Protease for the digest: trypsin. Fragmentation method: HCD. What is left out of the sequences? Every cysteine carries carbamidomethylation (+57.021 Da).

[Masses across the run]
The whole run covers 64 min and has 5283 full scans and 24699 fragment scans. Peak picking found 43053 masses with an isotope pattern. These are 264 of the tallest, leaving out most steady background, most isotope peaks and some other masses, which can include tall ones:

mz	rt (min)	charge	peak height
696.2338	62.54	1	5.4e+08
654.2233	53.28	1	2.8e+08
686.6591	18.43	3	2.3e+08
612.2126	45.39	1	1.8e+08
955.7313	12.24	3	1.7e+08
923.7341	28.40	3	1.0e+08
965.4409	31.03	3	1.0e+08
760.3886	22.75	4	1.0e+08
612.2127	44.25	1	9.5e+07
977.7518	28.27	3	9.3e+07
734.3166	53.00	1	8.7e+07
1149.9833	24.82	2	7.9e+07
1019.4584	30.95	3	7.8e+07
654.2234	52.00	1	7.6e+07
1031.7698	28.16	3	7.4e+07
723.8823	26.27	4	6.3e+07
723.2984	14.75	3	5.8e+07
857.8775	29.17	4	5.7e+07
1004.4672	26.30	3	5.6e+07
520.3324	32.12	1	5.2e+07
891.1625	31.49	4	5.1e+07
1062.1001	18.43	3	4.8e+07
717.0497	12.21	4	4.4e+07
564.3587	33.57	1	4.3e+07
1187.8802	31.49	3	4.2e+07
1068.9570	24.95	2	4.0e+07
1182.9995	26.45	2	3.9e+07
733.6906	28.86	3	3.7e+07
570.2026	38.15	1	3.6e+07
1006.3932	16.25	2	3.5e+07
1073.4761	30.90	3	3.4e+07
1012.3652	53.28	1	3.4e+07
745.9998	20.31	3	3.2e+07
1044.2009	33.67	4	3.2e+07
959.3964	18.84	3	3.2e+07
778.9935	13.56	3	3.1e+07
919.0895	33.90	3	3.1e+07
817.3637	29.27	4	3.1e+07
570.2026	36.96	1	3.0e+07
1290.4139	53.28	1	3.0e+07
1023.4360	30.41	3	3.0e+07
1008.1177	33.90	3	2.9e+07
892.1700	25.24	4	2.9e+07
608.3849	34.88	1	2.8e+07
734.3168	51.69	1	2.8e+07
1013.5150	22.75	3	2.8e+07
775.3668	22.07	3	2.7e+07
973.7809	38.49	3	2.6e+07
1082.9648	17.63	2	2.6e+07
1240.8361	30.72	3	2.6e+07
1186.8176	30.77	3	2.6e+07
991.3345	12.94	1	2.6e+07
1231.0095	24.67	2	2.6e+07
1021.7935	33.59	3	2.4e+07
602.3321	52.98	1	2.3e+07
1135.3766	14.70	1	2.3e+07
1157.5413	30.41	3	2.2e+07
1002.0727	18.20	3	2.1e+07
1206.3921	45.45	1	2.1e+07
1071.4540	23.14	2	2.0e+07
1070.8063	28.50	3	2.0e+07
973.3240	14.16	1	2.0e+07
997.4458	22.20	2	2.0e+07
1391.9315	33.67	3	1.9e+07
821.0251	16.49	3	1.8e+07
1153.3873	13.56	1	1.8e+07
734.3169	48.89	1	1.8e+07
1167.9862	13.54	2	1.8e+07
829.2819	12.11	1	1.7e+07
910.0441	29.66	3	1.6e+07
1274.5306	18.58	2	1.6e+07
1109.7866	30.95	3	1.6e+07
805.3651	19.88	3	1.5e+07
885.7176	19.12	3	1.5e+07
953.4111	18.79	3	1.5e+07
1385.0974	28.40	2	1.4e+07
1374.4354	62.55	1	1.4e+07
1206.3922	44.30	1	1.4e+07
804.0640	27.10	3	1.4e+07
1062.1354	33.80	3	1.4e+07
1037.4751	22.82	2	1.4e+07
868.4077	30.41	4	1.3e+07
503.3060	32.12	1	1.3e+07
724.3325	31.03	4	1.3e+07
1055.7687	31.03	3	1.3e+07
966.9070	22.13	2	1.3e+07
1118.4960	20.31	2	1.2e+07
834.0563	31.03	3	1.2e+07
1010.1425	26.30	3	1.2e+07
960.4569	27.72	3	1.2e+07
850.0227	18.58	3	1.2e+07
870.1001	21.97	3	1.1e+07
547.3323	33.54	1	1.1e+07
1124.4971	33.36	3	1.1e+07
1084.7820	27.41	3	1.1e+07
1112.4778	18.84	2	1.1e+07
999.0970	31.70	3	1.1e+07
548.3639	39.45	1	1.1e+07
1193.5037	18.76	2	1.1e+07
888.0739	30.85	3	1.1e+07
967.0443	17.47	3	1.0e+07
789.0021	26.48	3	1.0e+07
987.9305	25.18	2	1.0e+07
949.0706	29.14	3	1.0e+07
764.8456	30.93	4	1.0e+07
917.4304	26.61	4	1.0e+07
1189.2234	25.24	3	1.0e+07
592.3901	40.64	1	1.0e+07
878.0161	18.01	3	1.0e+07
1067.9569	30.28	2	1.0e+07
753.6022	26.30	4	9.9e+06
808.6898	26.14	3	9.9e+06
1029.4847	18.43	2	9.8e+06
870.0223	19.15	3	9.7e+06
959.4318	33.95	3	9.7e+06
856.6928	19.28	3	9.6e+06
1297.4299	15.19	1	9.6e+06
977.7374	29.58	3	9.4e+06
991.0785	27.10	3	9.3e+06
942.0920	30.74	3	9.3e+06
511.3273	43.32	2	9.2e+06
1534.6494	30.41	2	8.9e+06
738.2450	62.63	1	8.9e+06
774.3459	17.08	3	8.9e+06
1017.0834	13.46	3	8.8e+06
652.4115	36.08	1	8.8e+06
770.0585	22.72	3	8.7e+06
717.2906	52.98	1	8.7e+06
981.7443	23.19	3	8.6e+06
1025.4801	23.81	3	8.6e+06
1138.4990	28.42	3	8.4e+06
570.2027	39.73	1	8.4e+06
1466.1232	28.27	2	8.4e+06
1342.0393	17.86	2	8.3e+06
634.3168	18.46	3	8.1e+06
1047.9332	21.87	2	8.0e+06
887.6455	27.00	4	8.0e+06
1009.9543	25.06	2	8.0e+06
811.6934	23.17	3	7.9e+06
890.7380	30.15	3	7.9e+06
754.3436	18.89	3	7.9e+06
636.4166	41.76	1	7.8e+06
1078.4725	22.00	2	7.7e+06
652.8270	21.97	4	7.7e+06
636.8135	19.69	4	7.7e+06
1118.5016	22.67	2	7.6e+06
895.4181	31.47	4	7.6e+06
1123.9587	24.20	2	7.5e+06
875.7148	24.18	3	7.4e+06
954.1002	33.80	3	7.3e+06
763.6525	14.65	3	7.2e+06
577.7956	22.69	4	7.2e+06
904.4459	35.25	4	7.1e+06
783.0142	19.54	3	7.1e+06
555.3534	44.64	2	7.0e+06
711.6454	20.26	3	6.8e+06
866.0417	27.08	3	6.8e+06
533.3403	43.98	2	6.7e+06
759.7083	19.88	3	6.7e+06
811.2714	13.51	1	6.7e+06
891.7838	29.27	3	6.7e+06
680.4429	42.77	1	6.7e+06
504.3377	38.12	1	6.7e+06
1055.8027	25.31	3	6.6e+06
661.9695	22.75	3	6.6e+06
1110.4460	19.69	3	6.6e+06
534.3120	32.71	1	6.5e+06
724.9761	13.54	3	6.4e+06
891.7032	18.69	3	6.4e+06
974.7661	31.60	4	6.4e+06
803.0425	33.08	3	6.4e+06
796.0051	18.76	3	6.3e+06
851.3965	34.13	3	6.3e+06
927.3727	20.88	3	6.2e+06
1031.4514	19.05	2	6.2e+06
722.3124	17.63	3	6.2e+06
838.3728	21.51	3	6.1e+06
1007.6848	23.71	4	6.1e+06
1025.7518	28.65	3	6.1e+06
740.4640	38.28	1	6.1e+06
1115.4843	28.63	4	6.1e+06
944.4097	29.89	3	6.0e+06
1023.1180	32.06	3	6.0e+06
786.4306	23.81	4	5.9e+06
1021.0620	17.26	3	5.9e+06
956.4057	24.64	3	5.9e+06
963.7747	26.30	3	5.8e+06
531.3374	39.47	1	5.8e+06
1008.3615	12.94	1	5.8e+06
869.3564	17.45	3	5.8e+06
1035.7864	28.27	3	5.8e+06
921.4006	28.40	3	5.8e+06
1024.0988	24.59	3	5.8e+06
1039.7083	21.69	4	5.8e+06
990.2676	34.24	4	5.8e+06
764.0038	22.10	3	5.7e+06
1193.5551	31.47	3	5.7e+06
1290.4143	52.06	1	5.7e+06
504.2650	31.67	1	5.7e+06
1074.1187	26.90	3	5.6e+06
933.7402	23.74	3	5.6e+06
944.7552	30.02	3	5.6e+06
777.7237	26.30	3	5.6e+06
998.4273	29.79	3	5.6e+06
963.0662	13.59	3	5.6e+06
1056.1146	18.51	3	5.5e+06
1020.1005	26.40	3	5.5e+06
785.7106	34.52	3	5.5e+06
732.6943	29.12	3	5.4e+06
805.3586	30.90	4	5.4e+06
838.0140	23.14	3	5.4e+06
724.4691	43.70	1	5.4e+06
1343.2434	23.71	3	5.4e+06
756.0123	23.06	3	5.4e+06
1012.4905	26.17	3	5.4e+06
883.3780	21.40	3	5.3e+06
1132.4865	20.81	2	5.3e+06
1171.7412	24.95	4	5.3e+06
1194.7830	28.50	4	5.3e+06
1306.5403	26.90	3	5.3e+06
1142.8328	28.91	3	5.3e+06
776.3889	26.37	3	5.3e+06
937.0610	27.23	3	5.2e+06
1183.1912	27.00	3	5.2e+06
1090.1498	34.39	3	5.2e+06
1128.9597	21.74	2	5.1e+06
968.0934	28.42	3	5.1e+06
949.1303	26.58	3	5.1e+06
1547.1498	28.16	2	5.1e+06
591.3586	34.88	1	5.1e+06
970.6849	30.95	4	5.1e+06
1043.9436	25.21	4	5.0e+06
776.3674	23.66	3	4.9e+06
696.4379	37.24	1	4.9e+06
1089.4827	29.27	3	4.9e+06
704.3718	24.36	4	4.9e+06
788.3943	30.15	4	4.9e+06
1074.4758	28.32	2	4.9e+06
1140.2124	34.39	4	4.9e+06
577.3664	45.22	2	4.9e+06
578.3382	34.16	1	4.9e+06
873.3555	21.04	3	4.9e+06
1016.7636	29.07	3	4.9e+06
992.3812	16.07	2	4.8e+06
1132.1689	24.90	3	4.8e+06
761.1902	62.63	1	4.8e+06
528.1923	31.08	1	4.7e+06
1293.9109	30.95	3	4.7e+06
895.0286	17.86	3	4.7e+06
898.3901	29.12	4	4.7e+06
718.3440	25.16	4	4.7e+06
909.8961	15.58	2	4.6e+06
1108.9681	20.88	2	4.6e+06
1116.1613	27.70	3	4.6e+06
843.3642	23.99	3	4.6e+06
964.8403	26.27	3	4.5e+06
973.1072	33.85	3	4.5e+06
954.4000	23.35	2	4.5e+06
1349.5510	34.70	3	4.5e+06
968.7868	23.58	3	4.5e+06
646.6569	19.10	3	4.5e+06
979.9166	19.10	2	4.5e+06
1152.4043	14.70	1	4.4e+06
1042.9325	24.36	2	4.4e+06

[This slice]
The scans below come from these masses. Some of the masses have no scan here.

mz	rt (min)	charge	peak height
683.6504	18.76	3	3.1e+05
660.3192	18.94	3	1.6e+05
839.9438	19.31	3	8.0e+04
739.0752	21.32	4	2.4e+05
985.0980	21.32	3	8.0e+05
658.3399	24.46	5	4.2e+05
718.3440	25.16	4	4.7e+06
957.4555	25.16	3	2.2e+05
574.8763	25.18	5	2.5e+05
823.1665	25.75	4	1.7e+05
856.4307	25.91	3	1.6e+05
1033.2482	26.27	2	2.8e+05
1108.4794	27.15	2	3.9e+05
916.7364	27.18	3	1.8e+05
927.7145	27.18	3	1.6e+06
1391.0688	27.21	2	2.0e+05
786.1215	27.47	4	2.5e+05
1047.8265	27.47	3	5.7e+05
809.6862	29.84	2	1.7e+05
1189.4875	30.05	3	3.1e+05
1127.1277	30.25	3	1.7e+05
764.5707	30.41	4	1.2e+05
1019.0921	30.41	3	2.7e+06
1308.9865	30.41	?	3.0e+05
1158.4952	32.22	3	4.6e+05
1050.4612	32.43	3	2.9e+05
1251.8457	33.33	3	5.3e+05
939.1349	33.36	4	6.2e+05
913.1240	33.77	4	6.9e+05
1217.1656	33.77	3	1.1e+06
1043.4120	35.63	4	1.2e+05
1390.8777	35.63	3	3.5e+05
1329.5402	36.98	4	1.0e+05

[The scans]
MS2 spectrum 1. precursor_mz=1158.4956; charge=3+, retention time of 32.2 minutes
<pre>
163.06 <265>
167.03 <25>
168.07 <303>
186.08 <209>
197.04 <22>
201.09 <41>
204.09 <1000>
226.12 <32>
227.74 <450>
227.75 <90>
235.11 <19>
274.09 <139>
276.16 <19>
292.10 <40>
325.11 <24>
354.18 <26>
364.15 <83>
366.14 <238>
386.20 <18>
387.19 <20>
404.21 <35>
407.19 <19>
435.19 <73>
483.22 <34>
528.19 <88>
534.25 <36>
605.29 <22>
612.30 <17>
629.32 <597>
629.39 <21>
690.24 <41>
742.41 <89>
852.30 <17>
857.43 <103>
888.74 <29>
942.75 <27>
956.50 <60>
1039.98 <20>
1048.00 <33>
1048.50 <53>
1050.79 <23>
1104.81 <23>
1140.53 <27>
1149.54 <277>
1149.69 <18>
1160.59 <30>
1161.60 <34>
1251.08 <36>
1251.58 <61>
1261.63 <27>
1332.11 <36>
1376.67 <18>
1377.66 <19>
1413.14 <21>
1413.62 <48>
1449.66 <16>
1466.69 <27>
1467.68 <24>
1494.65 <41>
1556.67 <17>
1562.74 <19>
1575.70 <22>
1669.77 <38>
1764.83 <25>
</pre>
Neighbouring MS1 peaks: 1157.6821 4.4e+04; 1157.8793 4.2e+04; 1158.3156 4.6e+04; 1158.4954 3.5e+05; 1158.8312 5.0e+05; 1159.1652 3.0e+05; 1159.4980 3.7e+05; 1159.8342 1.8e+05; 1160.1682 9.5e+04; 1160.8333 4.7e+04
Interpreted peaks: y2 276.16, y3 404.21, y5 629.32, y6 742.41, y7 857.43, y8 956.50, y10 1160.59, y11 1261.63, y12 1376.67, b2 201.09, b3 364.15, b4 435.19, b5 534.25, b6 605.29, y3-H2O 386.20, y3-NH3 387.19, y5-NH3 612.30, a4 407.19, oxonium HexNAc-2H2O 168.07, oxonium HexNAc-H2O 186.08, oxonium HexNAc 204.09, oxonium HexHexNAc 366.14, oxonium Hex2HexNAc 528.19, Y0++ 1048.00, Y1++ 1149.54, Y2++ 1251.08, Y3++ 1332.11, Y4++ 1413.14, PQ internal 226.12, YA internal 235.11, PQQ internal 354.18, PQQE internal 483.22, Y0++ iso1 1048.50, y10 iso1 1161.60, Y2++ iso1 1251.58
Assignment: AEYAVANDTGFVDIPQQEK with an N-glycan of about 1378 Da, composition not settled (fairly high, 90%)

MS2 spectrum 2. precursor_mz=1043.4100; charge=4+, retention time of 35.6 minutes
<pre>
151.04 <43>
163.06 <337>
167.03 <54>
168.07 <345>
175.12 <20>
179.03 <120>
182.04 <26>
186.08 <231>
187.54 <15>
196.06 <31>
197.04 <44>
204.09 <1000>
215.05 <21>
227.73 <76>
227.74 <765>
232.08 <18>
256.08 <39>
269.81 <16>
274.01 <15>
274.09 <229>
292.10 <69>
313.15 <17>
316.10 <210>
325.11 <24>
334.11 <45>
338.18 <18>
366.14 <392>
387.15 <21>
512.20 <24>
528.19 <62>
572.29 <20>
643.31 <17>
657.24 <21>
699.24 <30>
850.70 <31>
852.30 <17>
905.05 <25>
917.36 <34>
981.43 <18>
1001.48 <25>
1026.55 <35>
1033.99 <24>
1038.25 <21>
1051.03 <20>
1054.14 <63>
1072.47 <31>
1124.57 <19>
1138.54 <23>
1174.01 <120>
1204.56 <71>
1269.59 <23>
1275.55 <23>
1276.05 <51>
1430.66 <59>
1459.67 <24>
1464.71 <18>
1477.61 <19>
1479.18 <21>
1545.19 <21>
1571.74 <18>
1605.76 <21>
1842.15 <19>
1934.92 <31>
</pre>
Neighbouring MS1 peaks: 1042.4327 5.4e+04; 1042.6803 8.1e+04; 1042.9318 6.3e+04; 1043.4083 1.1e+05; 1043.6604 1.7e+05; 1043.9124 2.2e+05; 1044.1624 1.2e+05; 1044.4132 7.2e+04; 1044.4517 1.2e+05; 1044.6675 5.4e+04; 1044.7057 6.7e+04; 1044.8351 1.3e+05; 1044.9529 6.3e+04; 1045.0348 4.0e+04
Interpreted peaks: y1 175.12, y2 338.18, y4 572.29, y5 643.31, y8 1001.48, b4 387.15, b8 917.36, oxonium HexNAc-2H2O 168.07, oxonium HexNAc-H2O 186.08, oxonium HexNAc 204.09, oxonium HexHexNAc 366.14, oxonium Hex2HexNAc 528.19, Y2+++ 850.70, Y0++ 1072.47, Y1++ 1174.01, Y2++ 1275.55, Y2++ iso1 1276.05
Assignment: AAEDWTENPEPFNASFYR plus an N-glycan near 2027 Da; its composition is open (fairly high, 90%)

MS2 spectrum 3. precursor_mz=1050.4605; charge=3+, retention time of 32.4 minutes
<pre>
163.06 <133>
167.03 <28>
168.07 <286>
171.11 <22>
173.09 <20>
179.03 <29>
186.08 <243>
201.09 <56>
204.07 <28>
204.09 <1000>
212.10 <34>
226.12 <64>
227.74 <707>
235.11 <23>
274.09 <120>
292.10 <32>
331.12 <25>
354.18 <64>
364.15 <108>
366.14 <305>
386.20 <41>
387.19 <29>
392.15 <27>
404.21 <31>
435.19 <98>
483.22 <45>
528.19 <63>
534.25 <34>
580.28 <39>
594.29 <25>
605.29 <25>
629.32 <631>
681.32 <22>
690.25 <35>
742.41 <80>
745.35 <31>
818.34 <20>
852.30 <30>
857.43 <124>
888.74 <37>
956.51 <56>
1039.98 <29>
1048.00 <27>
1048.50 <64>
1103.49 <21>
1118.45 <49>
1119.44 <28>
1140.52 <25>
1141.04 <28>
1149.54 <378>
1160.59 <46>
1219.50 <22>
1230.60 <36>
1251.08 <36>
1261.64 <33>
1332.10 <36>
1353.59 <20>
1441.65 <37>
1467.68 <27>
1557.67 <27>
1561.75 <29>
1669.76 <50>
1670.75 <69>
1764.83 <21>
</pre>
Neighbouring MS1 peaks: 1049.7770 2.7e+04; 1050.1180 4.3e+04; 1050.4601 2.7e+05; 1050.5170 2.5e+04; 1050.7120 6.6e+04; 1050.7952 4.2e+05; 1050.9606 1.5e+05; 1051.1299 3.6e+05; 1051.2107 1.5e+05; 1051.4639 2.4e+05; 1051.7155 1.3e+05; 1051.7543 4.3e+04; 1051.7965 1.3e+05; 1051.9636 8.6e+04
Interpreted peaks: y3 404.21, y5 629.32, y6 742.41, y7 857.43, y8 956.51, y10 1160.59, y11 1261.64, y14 1561.75, b2 201.09, b3 364.15, b4 435.19, b5 534.25, b6 605.29, b13 1353.59, y3-H2O 386.20, y3-NH3 387.19, a2 173.09, oxonium HexNAc-2H2O 168.07, oxonium HexNAc-H2O 186.08, oxonium HexNAc 204.09, oxonium HexHexNAc 366.14, oxonium Hex2HexNAc 528.19, Y0++ 1048.00, Y1++ 1149.54, Y2++ 1251.08, Y3++ 1332.10, AV internal 171.11, PQ internal 226.12, YA internal 235.11, NDT internal 331.12, PQQ internal 354.18, PQQE internal 483.22, Y0++ iso1 1048.50
Assignment: AEYAVANDTGFVDIPQQEK plus an N-glycan near 1054 Da; its composition is open (fairly high, 90%)

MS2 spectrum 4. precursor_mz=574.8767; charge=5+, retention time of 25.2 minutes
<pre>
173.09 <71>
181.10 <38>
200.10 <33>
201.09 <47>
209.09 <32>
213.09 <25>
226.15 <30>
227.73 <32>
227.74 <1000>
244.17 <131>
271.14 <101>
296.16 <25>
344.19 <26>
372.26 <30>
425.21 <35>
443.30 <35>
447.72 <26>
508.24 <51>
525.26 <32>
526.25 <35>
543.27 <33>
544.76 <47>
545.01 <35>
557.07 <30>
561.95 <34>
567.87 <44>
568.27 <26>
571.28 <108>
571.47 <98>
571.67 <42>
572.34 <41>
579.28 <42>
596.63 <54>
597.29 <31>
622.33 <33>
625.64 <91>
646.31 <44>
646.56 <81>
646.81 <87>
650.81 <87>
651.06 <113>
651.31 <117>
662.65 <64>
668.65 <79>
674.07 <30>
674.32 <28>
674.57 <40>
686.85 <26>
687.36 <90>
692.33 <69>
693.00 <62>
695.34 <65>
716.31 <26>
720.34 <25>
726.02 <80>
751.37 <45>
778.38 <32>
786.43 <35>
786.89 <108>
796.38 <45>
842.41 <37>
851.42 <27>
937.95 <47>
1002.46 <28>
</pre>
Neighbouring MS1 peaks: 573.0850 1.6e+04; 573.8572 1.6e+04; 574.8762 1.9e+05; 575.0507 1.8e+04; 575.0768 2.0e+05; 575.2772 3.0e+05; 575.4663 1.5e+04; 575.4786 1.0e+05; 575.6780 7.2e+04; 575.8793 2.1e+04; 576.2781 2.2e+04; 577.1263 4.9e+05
Interpreted peaks: y2 244.17, y3 372.26, y4 443.30, y5 572.34, y6 687.36, y6++ 344.19, y7 786.43, y11++ 622.33, y12++ 686.85, y13++ 751.37, y14++ 786.89, y16+++ 596.63, y17++ 937.95, y17+++ 625.64, y18+++ 668.65, y19+++ 692.33, y20+++ 726.02, b3 271.14, b7 695.34, b8 796.38, y2-H2O 226.15, y15-NH3++ 842.41, b8-H2O 778.38, precursor-H2O^5 571.28, precursor-NH3^5 571.47, PPT internal 296.16, PPTE internal 425.21, PPTET internal 526.25, precursor-NH3^5 iso1 571.67
Assignment: AAQPPTETAESSQAEEEKEAVDEAKPK (high, 99%)

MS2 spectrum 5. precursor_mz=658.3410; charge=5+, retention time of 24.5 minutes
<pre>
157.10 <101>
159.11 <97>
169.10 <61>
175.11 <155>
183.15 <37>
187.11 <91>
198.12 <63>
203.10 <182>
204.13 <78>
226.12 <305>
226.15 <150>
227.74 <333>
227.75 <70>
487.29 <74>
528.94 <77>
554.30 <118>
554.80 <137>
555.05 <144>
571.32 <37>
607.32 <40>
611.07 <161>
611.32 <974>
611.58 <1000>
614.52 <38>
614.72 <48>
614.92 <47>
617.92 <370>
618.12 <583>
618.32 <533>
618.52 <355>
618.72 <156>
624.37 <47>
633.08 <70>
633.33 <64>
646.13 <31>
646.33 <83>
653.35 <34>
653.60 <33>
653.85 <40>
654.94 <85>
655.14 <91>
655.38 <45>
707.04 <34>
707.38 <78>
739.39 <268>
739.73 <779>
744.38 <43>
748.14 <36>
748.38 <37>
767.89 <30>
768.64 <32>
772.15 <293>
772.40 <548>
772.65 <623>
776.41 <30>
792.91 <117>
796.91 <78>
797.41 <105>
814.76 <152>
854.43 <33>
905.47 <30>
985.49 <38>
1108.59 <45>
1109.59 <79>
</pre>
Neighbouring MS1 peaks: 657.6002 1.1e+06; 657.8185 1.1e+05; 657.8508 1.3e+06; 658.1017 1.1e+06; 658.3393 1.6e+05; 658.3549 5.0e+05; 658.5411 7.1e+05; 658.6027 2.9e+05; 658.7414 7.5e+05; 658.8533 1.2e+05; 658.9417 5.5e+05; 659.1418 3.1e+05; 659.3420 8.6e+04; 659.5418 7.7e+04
Interpreted peaks: y5 487.29, y7 655.38, y15++ 744.38, y16++ 792.91, y16+++ 528.94, y31^5 617.92, b2 203.10, b19+++ 633.33, y4-NH3++ 187.11, a2 175.11, precursor-NH3^5 654.94, y31^5 iso1 618.12, y31^5 iso2 618.32, y31^5 iso3 618.52, precursor-NH3^5 iso1 655.14
Assignment: TTPAENGVNHTATLAPKPPSQAPHSQPAPGSVK (low, 60%); alternatively something unlisted (low, 40%)

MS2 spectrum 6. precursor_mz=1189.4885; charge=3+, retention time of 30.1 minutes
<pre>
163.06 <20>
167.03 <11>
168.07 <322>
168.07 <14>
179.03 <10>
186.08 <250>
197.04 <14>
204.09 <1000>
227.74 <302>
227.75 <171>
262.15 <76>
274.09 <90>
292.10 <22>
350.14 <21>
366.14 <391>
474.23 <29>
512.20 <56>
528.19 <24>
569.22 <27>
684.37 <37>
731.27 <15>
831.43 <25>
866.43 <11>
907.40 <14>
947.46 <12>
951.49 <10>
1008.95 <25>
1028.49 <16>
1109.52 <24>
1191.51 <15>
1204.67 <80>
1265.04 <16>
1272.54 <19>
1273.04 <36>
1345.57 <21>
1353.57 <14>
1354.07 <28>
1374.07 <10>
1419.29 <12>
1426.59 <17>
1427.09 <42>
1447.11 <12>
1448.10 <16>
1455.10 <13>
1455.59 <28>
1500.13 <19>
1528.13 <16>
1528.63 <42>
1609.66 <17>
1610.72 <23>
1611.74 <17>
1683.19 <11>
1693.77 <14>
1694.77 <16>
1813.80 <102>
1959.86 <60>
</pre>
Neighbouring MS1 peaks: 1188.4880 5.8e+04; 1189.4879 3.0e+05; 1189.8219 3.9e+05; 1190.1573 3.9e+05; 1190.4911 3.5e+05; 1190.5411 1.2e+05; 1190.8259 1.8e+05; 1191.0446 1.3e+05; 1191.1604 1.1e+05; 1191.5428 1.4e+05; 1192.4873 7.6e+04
Interpreted peaks: y2 262.15, y4 474.23, y6 684.37, y7 831.43, oxonium HexNAc-2H2O 168.07, oxonium HexNAc-H2O 186.08, oxonium HexNAc 204.09, oxonium HexHexNAc 366.14, oxonium HexHexNAcFuc 512.20, oxonium Hex2HexNAc 528.19, Y1++ 907.40, Y2++ 1008.95, Y0 1610.72, Y1 1813.80, Y1+Fuc 1959.86
Assignment: FENQTCFPLPDSR carrying about 1956 Da of N-glycan of unsettled composition (fairly high, 90%)

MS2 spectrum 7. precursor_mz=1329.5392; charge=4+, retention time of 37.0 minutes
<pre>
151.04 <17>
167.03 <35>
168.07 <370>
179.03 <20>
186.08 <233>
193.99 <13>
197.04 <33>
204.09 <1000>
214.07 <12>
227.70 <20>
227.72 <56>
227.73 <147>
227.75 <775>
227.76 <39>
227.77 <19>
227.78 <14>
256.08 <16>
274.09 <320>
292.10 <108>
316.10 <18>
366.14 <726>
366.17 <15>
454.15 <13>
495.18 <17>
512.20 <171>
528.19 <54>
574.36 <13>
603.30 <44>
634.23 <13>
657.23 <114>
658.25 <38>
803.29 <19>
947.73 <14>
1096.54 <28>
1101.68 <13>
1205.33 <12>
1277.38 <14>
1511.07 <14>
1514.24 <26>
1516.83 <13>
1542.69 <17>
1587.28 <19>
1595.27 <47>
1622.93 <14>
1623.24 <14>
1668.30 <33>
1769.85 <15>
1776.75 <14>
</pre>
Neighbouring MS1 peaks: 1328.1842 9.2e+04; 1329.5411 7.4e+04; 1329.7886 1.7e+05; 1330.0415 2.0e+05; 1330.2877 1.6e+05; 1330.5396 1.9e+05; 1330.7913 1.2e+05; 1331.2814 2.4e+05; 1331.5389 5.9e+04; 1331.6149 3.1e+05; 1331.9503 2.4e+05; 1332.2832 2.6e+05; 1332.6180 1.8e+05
Interpreted peaks: -
Assignment: none found

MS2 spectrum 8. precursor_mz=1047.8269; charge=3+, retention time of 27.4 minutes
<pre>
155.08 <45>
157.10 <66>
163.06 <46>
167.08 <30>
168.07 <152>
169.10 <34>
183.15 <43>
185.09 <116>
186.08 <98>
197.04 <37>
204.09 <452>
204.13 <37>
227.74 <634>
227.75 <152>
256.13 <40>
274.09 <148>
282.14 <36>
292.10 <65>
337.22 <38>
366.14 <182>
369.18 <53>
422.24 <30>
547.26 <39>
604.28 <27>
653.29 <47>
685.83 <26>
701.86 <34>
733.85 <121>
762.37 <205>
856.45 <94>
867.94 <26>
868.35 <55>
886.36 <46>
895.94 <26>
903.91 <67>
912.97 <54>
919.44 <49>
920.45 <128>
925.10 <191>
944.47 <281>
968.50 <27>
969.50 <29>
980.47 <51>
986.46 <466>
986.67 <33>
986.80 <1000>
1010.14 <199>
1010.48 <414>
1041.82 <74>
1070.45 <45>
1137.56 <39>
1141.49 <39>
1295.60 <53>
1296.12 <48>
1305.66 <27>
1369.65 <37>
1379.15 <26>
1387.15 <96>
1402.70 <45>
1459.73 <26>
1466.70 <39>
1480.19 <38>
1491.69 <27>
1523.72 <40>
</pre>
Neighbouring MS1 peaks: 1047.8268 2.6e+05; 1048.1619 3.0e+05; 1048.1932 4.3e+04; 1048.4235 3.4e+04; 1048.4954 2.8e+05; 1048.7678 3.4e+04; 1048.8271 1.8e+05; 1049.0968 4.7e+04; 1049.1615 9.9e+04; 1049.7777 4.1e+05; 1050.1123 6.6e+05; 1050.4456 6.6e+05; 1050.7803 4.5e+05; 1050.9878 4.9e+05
Interpreted peaks: y2 204.13, y6 653.29, y9 920.45, y14 1369.65, y15 1466.70, y15++ 733.85, y16 1523.72, y16++ 762.37, y19++ 895.94, y20++ 944.47, y26++ 1137.56, y33++ 1387.15, y35+++ 986.46, y36+++ 1010.14, b2 185.09, b3 282.14, b4 369.18, y9-CH4SO 856.45, y15-CH4SO 1402.70, y15-CH4SO++ 701.86, y16-CH4SO 1459.73, b2-H2O 167.08, a2 157.10, precursor-H2O+++ 1041.82, APS internal 256.13, PGPIG internal 422.24, PPASGH internal 547.26, y35+++ iso1 986.80, y36+++ iso1 1010.48
Assignment: [Acetyl]-AAPSPSGGGGSGGGGGTPGPIGPPASGHPAVSSM[Oxidation]QGK (fairly high, 90%)

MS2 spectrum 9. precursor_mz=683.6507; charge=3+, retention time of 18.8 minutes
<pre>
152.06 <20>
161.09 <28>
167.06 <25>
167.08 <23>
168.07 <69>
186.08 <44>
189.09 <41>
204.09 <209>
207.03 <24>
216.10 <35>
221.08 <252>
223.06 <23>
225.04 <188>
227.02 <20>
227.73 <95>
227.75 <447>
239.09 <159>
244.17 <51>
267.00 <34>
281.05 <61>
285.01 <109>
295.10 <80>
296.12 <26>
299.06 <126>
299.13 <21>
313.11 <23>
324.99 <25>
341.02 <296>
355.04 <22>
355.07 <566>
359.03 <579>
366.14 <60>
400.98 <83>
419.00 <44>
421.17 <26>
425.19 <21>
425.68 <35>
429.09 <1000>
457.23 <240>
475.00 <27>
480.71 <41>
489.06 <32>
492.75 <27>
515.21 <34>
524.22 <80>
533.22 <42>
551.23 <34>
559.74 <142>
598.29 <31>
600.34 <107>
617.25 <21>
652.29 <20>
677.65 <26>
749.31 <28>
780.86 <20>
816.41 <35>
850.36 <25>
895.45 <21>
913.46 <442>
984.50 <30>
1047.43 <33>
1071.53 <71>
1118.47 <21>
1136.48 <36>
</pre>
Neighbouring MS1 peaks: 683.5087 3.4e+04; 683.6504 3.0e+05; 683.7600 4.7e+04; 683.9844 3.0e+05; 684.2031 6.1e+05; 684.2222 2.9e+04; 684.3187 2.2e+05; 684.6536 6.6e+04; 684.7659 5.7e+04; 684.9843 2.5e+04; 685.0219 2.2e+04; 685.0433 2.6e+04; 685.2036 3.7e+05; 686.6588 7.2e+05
Interpreted peaks: y2 244.17, y6 600.34, y8 816.41, y9 913.46, y9++ 457.23, y10 984.50, y10++ 492.75, y11 1071.53, b2 189.09, b8 749.31, b9 850.36, b12 1136.48, y9-H2O 895.45, b3-H2O 299.13, b7-H2O 617.25, b11-H2O 1047.43, b12-H2O 1118.47, a2 161.09, precursor-H2O+++ 677.65
Assignment: TSQGSSSNTQSAPSEPASTPK (fairly high, 90%)

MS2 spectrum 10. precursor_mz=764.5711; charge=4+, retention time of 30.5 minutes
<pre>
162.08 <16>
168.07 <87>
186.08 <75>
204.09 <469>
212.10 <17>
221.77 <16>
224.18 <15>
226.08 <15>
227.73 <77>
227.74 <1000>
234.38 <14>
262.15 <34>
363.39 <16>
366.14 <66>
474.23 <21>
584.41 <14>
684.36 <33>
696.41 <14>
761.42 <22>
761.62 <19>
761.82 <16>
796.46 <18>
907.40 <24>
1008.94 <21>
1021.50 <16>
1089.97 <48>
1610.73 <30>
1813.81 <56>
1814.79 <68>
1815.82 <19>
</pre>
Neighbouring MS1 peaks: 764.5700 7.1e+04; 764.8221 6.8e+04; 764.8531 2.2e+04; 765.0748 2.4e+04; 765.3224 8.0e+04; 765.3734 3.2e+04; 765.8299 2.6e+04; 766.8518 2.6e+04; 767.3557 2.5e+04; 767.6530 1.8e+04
Interpreted peaks: y2 262.15, y4 474.23, y6 684.36, oxonium HexNAc-2H2O 168.07, oxonium HexNAc-H2O 186.08, oxonium HexNAc 204.09, oxonium HexHexNAc 366.14, Y1++ 907.40, Y2++ 1008.94, Y3++ 1089.97, Y0 1610.73, Y1 1813.81
Assignment: FENQTCFPLPDSR with an N-glycan of about 1445 Da, composition not settled (fairly high, 90%)

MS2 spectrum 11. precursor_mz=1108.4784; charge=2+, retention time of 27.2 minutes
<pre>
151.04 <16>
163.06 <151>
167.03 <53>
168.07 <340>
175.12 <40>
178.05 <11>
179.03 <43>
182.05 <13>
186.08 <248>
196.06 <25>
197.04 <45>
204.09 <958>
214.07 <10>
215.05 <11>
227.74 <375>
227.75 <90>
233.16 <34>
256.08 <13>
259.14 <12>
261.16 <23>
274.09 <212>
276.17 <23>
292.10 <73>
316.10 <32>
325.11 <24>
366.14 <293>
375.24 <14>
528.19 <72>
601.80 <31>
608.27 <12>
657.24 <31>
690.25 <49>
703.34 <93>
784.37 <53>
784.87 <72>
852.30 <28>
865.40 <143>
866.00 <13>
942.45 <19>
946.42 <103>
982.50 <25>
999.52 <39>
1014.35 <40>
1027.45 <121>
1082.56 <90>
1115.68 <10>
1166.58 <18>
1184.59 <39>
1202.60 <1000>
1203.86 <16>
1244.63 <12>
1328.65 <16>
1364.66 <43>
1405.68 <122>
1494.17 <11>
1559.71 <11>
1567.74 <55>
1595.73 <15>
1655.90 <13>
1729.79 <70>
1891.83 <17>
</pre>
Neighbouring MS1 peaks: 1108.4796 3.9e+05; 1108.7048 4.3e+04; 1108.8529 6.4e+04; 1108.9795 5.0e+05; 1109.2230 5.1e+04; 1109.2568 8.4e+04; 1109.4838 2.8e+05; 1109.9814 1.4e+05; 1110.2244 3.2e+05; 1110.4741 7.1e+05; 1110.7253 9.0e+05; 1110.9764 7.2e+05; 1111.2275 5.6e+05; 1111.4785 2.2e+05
Interpreted peaks: y1 175.12, y2 276.17, y3 375.24, b2 261.16, y2-NH3 259.14, b5-NH3 608.27, a2 233.16, oxonium HexNAc-2H2O 168.07, oxonium HexNAc-H2O 186.08, oxonium HexNAc 204.09, oxonium HexHexNAc 366.14, oxonium Hex2HexNAc 528.19, Y1++ 601.80, Y2++ 703.34, Y3++ 784.37, Y4++ 865.40, Y5++ 946.42, Y0 999.52, Y1 1202.60, Y2 1405.68, Y3 1567.74, Y4 1729.79, Y5 1891.83, Y3++ iso1 784.87
Assignment: FLSYNVTR with an N-glycan of about 1216 Da, composition not settled (fairly high, 90%)

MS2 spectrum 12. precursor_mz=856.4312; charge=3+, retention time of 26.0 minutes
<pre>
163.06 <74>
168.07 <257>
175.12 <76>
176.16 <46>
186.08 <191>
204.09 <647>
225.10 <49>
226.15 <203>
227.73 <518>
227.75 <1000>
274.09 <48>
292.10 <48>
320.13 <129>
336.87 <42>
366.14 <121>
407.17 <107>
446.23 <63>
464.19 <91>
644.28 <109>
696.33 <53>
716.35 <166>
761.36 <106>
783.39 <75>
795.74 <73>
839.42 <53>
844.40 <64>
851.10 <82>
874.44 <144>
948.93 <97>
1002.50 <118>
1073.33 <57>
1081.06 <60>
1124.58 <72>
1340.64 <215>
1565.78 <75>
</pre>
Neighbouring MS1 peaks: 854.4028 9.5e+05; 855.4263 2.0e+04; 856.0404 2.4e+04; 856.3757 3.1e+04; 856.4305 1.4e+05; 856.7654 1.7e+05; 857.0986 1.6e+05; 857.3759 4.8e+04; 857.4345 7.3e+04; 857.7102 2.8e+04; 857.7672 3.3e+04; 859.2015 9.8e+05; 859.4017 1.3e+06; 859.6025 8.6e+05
Interpreted peaks: y1 175.12, y6 716.35, y12 1340.64, y14 1565.78, y14++ 783.39, y20++ 1081.06, y21++ 1124.58, y22+++ 795.74, b3 320.13, b4 407.17, b4++ 204.09, b5 464.19, b8 761.36, b9 874.44, b10 1002.50, b7-H2O 644.28, HS internal 225.10, PK internal 226.15
Assignment: [Gln->pyro-Glu]-QAHSGPTVLQPKPEAQAQPQMQGR (fairly high, 90%)

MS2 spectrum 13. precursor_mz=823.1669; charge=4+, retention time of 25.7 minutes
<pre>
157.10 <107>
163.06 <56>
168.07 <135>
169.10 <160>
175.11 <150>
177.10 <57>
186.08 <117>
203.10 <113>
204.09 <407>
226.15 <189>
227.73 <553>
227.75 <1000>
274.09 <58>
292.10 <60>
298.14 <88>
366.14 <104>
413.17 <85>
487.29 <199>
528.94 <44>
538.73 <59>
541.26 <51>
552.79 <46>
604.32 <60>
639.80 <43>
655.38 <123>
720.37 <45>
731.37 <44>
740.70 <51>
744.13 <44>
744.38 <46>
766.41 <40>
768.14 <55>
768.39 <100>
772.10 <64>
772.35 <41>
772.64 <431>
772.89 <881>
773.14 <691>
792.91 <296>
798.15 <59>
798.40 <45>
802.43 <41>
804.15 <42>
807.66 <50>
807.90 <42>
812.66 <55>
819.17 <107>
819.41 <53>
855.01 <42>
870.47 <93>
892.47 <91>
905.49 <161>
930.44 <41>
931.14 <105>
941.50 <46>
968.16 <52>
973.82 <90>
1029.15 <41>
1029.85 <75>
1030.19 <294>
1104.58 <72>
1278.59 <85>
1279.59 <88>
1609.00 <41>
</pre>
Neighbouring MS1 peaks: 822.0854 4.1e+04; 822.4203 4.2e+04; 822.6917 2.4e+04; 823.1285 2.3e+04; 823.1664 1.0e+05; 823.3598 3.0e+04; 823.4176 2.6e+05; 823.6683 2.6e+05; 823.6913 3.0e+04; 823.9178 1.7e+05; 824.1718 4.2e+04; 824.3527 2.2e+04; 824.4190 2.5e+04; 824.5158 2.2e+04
Interpreted peaks: y5 487.29, y7 655.38, y9 870.47, y11 1104.58, y11++ 552.79, y15++ 744.38, y16++ 792.91, y16+++ 528.94, b2 203.10, y8-NH3 766.41, a2 175.11
Assignment: TTPAEN[Deamidated]GVNHTATLAPKPPSQAPHSQPAPGSVK with an M+1 precursor (medium, 75%); alternatively TTPAENGVN[Deamidated]HTATLAPKPPSQAPHSQPAPGSVK with an M+1 precursor (very low, 15%); alternatively something unlisted (very low, 10%)

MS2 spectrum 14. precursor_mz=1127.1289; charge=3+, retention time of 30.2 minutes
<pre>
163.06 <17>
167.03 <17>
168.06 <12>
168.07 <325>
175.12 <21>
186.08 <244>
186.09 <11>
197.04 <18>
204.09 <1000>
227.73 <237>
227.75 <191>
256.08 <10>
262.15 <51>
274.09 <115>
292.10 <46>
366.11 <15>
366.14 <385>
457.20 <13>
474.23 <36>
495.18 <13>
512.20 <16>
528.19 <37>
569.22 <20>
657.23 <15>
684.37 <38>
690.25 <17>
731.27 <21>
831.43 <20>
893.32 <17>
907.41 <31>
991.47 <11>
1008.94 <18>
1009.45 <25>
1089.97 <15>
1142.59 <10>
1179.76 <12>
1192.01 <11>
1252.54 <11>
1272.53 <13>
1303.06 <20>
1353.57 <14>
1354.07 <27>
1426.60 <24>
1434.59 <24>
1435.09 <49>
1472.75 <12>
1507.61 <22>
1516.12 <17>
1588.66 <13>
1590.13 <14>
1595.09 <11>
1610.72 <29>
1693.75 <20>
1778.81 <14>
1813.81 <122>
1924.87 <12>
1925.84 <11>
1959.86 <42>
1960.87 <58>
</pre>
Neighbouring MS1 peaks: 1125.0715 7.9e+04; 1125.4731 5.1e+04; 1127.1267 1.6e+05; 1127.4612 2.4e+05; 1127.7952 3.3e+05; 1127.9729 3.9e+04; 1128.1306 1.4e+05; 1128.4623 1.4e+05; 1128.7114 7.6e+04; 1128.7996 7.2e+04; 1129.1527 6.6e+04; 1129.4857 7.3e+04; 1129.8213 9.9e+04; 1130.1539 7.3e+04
Interpreted peaks: y1 175.12, y2 262.15, y4 474.23, y6 684.37, y7 831.43, y8 991.47, y4-NH3 457.20, oxonium HexNAc-2H2O 168.07, oxonium HexNAc-H2O 186.08, oxonium HexNAc 204.09, oxonium HexHexNAc 366.14, oxonium HexHexNAcFuc 512.20, oxonium Hex2HexNAc 528.19, Y1++ 907.41, Y2++ 1008.94, Y3++ 1089.97, Y0 1610.72, Y1 1813.81, Y1+Fuc 1959.86, Y1+Fuc iso1 1960.87
Assignment: FENQTCFPLPDSR with an N-glycan of about 1769 Da, composition not settled (fairly high, 90%)

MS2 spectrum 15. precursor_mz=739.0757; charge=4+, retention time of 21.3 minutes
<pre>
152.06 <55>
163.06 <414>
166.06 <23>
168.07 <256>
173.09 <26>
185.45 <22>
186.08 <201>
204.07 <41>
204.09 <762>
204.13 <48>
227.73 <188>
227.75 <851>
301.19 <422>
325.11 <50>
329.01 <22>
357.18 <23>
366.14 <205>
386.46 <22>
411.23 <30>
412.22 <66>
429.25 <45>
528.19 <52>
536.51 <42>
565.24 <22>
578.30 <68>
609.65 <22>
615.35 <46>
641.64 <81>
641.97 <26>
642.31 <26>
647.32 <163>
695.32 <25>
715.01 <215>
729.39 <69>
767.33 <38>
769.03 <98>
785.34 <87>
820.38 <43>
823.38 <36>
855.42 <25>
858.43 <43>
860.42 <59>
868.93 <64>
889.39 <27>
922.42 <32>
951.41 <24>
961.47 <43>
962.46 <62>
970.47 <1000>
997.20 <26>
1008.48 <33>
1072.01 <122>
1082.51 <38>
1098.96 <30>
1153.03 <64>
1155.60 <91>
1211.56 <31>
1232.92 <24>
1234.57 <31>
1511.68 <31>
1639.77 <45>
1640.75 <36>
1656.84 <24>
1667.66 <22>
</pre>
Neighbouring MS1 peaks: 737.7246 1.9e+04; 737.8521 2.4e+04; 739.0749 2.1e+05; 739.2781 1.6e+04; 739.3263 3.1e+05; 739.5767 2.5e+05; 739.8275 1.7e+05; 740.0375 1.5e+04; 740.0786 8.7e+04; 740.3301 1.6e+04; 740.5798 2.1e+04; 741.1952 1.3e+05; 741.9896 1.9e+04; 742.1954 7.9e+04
Interpreted peaks: y2 204.13, y3 301.19, y4 429.25, y6 615.35, y7 729.39, y8 858.43, y11 1155.60, y11++ 578.30, b2 173.09, b10 1008.48, y4-H2O 411.23, y4-NH3 412.22, b6-NH3 565.24, oxonium HexNAc-2H2O 168.07, oxonium HexNAc-H2O 186.08, oxonium HexNAc 204.09, oxonium HexHexNAc 366.14, oxonium Hex2HexNAc 528.19, Y2++++ 536.51, Y1+++ 647.32, Y2+++ 715.01, Y3+++ 769.03, Y0++ 868.93, Y1++ 970.47, Y2++ 1072.01, Y3++ 1153.03, LEN internal 357.18
Assignment: TAN[Glycan:HexNAc2Hex5]HSAPSLENSVQPGK (fairly high, 90%)

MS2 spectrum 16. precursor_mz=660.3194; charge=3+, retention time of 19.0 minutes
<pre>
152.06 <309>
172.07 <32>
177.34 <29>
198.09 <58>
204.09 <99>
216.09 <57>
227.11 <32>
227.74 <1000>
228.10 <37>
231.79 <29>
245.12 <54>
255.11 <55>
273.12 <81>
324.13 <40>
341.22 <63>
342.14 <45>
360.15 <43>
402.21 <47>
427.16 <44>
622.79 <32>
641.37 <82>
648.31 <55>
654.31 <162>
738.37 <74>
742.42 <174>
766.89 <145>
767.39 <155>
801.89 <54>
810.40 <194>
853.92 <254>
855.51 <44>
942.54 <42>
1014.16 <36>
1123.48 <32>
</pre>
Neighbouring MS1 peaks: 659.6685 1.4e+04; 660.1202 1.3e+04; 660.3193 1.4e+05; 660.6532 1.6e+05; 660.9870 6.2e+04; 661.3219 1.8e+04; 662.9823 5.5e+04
Interpreted peaks: y3 341.22, y6 641.37, y7 742.42, y8 855.51, y9 942.54, y15++ 738.37, y16++ 766.89, y17++ 810.40, y18++ 853.92, b3 172.07, b4 273.12, b5 360.15, y17-NH3++ 801.89, b4-H2O 255.11, b5-H2O 342.14, a4 245.12, precursor-H2O+++ 654.31, TGSR internal 402.21, y16++ iso1 767.39
Assignment: GGGTSSGGSSSTNSLTGSRPPK (fairly high, 90%)

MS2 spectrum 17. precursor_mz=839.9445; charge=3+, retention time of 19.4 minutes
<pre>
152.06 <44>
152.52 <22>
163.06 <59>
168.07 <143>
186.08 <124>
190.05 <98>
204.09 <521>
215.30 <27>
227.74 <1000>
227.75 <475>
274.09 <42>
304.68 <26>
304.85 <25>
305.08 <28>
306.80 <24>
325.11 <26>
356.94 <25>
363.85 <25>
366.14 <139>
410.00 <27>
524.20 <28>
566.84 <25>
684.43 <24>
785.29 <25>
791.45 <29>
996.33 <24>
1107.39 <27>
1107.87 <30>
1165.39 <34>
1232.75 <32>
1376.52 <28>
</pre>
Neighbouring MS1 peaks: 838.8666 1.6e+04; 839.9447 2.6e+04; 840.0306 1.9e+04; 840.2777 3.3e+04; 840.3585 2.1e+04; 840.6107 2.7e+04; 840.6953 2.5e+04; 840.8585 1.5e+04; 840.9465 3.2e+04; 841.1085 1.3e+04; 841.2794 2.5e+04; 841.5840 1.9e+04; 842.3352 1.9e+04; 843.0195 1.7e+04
Interpreted peaks: y4 524.20, y7 785.29, y20++ 1107.39, b1 190.05, b2 305.08
Assignment: [Acetyl]-M[Oxidation]DPNCSCSTGGSCTCSSSCGCK (low, 60%); alternatively something unlisted (low, 40%)

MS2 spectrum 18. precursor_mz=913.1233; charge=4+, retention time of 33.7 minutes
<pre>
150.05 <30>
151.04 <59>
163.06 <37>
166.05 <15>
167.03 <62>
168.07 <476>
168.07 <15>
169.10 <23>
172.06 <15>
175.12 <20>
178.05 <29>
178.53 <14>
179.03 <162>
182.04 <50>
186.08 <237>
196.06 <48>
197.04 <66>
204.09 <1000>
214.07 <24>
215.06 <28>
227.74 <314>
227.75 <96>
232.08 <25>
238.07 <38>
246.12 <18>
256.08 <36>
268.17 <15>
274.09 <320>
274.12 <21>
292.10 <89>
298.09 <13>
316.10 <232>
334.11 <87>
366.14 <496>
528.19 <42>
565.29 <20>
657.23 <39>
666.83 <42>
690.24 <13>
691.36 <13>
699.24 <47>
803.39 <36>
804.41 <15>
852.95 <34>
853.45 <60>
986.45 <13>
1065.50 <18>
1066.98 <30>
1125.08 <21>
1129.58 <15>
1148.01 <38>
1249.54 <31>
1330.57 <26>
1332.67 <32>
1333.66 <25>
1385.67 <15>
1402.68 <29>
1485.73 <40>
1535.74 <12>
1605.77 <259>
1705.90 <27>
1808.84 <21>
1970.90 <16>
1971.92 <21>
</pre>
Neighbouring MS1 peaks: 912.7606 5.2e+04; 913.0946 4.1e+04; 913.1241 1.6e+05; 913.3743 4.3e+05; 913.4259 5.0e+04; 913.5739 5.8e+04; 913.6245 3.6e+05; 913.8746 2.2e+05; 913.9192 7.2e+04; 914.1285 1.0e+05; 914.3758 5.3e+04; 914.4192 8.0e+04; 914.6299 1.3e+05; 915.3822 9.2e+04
Interpreted peaks: y1 175.12, y6 691.36, y11 1129.58, y11++ 565.29, b2 274.12, a2 246.12, oxonium HexNAc-2H2O 168.07, oxonium HexNAc-H2O 186.08, oxonium HexNAc 204.09, oxonium NeuAc-H2O 274.09, oxonium NeuAc 292.10, oxonium HexHexNAc 366.14, oxonium Hex2HexNAc 528.19, oxonium HexHexNAcNeuAc 657.23, Y1++ 803.39, Y4++ 1066.98, Y5++ 1148.01, Y0 1402.68, Y1 1605.77, Y2 1808.84, Y3 1970.90, PA internal 169.10, PAV internal 268.17, Y3 iso1 1971.92
Assignment: SWPAVGN[Glycan:HexNAc5Hex4NeuAc2]CTAALR with an M+1 precursor (fairly high, 90%)

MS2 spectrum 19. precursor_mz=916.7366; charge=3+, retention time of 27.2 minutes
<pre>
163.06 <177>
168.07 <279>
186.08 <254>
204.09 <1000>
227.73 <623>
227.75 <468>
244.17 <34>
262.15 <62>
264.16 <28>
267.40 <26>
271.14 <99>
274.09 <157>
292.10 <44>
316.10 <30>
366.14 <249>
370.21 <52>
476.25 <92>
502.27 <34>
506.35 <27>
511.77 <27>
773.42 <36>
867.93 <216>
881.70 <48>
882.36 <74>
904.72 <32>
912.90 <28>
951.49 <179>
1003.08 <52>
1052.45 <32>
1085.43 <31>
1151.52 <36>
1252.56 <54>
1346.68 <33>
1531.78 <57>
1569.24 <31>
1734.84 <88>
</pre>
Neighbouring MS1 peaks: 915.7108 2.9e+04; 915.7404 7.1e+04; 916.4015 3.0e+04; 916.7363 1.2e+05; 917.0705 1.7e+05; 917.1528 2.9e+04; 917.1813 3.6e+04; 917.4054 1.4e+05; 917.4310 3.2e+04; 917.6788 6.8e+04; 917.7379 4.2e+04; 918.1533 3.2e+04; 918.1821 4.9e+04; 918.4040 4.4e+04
Interpreted peaks: y2 262.15, b3 271.14, b4 370.21, oxonium HexNAc-2H2O 168.07, oxonium HexNAc-H2O 186.08, oxonium HexNAc 204.09, oxonium HexHexNAc 366.14, Y1++ 867.93, Y0 1531.78, Y1 1734.84
Assignment: GVNVITVNATDADSR plus an N-glycan near 1216 Da; its composition is open (fairly high, 90%)

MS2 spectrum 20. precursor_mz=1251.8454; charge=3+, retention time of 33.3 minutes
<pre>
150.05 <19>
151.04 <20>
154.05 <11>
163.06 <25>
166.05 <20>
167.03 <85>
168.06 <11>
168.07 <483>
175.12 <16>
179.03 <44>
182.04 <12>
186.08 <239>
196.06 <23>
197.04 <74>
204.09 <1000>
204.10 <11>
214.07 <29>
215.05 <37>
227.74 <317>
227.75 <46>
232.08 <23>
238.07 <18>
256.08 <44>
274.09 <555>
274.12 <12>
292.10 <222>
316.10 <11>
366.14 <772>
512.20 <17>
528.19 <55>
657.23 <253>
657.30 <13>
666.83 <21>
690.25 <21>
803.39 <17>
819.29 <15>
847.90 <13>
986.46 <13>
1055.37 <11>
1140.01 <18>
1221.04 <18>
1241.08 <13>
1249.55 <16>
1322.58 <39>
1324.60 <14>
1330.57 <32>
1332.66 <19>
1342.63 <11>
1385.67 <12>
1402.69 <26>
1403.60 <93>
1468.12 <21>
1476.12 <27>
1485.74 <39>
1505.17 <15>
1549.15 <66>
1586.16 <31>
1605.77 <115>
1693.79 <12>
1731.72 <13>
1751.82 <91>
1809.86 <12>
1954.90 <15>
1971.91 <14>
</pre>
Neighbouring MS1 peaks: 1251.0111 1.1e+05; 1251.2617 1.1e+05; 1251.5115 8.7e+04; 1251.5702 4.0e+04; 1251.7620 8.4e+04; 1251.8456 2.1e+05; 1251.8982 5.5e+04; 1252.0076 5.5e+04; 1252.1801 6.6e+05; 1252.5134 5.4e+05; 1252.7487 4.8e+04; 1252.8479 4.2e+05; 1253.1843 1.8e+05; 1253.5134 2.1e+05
Interpreted peaks: -
Assignment: none found

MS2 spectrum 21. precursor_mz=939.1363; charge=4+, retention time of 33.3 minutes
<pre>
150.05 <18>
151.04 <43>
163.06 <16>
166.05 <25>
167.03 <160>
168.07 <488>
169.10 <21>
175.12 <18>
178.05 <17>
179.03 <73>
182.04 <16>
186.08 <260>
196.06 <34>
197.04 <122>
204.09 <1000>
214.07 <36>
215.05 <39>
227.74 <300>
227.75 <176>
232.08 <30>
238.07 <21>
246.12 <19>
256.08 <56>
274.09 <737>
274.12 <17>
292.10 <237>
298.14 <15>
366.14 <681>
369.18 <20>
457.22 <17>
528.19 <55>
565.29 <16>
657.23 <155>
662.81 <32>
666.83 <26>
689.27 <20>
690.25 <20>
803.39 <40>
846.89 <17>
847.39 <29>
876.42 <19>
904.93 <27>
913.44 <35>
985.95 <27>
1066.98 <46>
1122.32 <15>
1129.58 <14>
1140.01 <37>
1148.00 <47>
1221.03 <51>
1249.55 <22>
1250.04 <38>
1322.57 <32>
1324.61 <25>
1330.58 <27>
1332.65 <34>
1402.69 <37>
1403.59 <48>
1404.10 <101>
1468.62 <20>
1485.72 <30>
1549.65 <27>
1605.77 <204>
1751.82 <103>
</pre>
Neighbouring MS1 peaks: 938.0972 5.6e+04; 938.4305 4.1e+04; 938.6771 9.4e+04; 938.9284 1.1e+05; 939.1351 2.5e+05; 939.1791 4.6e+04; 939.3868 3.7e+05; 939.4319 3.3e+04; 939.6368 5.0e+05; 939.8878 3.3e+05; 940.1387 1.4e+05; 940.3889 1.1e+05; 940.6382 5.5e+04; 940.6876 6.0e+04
Interpreted peaks: -
Assignment: no peptide assigned

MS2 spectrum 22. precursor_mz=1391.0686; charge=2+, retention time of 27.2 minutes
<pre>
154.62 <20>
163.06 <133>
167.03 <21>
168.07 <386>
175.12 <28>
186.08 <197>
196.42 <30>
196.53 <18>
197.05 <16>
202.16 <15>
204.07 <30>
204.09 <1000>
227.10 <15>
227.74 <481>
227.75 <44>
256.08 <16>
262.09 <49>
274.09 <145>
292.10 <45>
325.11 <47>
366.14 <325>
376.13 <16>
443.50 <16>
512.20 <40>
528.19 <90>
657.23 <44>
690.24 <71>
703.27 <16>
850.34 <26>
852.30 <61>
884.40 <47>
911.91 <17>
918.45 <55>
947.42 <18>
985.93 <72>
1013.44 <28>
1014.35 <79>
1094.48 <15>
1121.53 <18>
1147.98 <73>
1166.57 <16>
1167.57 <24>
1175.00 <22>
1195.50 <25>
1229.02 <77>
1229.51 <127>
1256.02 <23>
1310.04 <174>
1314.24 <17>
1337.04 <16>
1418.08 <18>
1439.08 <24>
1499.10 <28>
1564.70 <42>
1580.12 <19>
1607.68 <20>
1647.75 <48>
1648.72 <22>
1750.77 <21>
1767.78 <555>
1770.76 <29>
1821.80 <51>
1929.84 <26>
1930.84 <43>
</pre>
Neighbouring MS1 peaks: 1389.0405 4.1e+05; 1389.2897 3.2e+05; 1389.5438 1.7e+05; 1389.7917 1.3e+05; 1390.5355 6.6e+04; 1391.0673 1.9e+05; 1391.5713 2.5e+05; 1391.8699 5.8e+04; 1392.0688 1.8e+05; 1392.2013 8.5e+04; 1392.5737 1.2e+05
Interpreted peaks: y1 175.12, b2 262.09, b3 376.13, b6 703.27, b7 850.34, oxonium HexNAc-2H2O 168.07, oxonium HexNAc-H2O 186.08, oxonium HexNAc 204.09, oxonium HexHexNAc 366.14, oxonium Hex2HexNAc 528.19, Y1++ 884.40, Y2++ 985.93, Y4++ 1147.98, Y5++ 1229.02, Y0 1564.70, Y1 1767.78, PE internal 227.10, Y5++ iso1 1229.51
Assignment: TCNPETFPLNESR carrying about 1216 Da of N-glycan of unsettled composition (fairly high, 90%)

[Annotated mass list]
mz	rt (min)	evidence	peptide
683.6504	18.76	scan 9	TSQGSSSNTQSAPSEPASTPK
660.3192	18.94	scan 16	GGGTSSGGSSSTNSLTGSRPPK
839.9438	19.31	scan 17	[Acetyl]-M[Oxidation]DPNCSCSTGGSCTCSSSCGCK (uncertain)
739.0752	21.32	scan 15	TAN[Glycan:HexNAc2Hex5]HSAPSLENSVQPGK
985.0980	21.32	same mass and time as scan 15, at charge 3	TAN[Glycan:HexNAc2Hex5]HSAPSLENSVQPGK
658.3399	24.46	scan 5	TTPAENGVNHTATLAPKPPSQAPHSQPAPGSVK (uncertain)
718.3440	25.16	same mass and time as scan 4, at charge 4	AAQPPTETAESSQAEEEKEAVDEAKPK
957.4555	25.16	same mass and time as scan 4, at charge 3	AAQPPTETAESSQAEEEKEAVDEAKPK
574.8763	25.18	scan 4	AAQPPTETAESSQAEEEKEAVDEAKPK
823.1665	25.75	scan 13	TTPAEN[Deamidated]GVNHTATLAPKPPSQAPHSQPAPGSVK with an M+1 precursor (uncertain)
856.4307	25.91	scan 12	[Gln->pyro-Glu]-QAHSGPTVLQPKPEAQAQPQMQGR
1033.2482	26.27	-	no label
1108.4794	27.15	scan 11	FLSYNVTR, glycosylated (about 1216 Da of glycan, composition uncertain)
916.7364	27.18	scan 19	GVNVITVNATDADSR carrying about 1216 Da of N-glycan of unsettled composition
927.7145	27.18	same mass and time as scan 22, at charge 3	TCNPETFPLNESR carrying about 1216 Da of N-glycan of unsettled composition
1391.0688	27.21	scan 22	TCNPETFPLNESR carrying about 1216 Da of N-glycan of unsettled composition
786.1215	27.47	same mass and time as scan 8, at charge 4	[Acetyl]-AAPSPSGGGGSGGGGGTPGPIGPPASGHPAVSSM[Oxidation]QGK
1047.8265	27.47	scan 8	[Acetyl]-AAPSPSGGGGSGGGGGTPGPIGPPASGHPAVSSM[Oxidation]QGK
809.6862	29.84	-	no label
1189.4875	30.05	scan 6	FENQTCFPLPDSR, glycosylated (about 1956 Da of glycan, composition uncertain)
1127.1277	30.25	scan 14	FENQTCFPLPDSR with an N-glycan of about 1769 Da, composition not settled
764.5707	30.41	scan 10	FENQTCFPLPDSR plus an N-glycan near 1445 Da; its composition is open
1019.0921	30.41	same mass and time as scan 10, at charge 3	FENQTCFPLPDSR, glycosylated (about 1445 Da of glycan, composition uncertain)
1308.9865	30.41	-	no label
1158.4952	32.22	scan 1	AEYAVANDTGFVDIPQQEK carrying about 1378 Da of N-glycan of unsettled composition
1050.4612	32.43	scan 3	AEYAVANDTGFVDIPQQEK with an N-glycan of about 1054 Da, composition not settled
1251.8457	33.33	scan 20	no label
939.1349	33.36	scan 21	no label
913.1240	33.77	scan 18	SWPAVGN[Glycan:HexNAc5Hex4NeuAc2]CTAALR with an M+1 precursor
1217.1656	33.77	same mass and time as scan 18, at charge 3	SWPAVGN[Glycan:HexNAc5Hex4NeuAc2]CTAALR with an M+1 precursor
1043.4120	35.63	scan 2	AAEDWTENPEPFNASFYR plus an N-glycan near 2027 Da; its composition is open
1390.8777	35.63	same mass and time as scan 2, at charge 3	AAEDWTENPEPFNASFYR carrying about 2027 Da of N-glycan of unsettled composition
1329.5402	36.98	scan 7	no label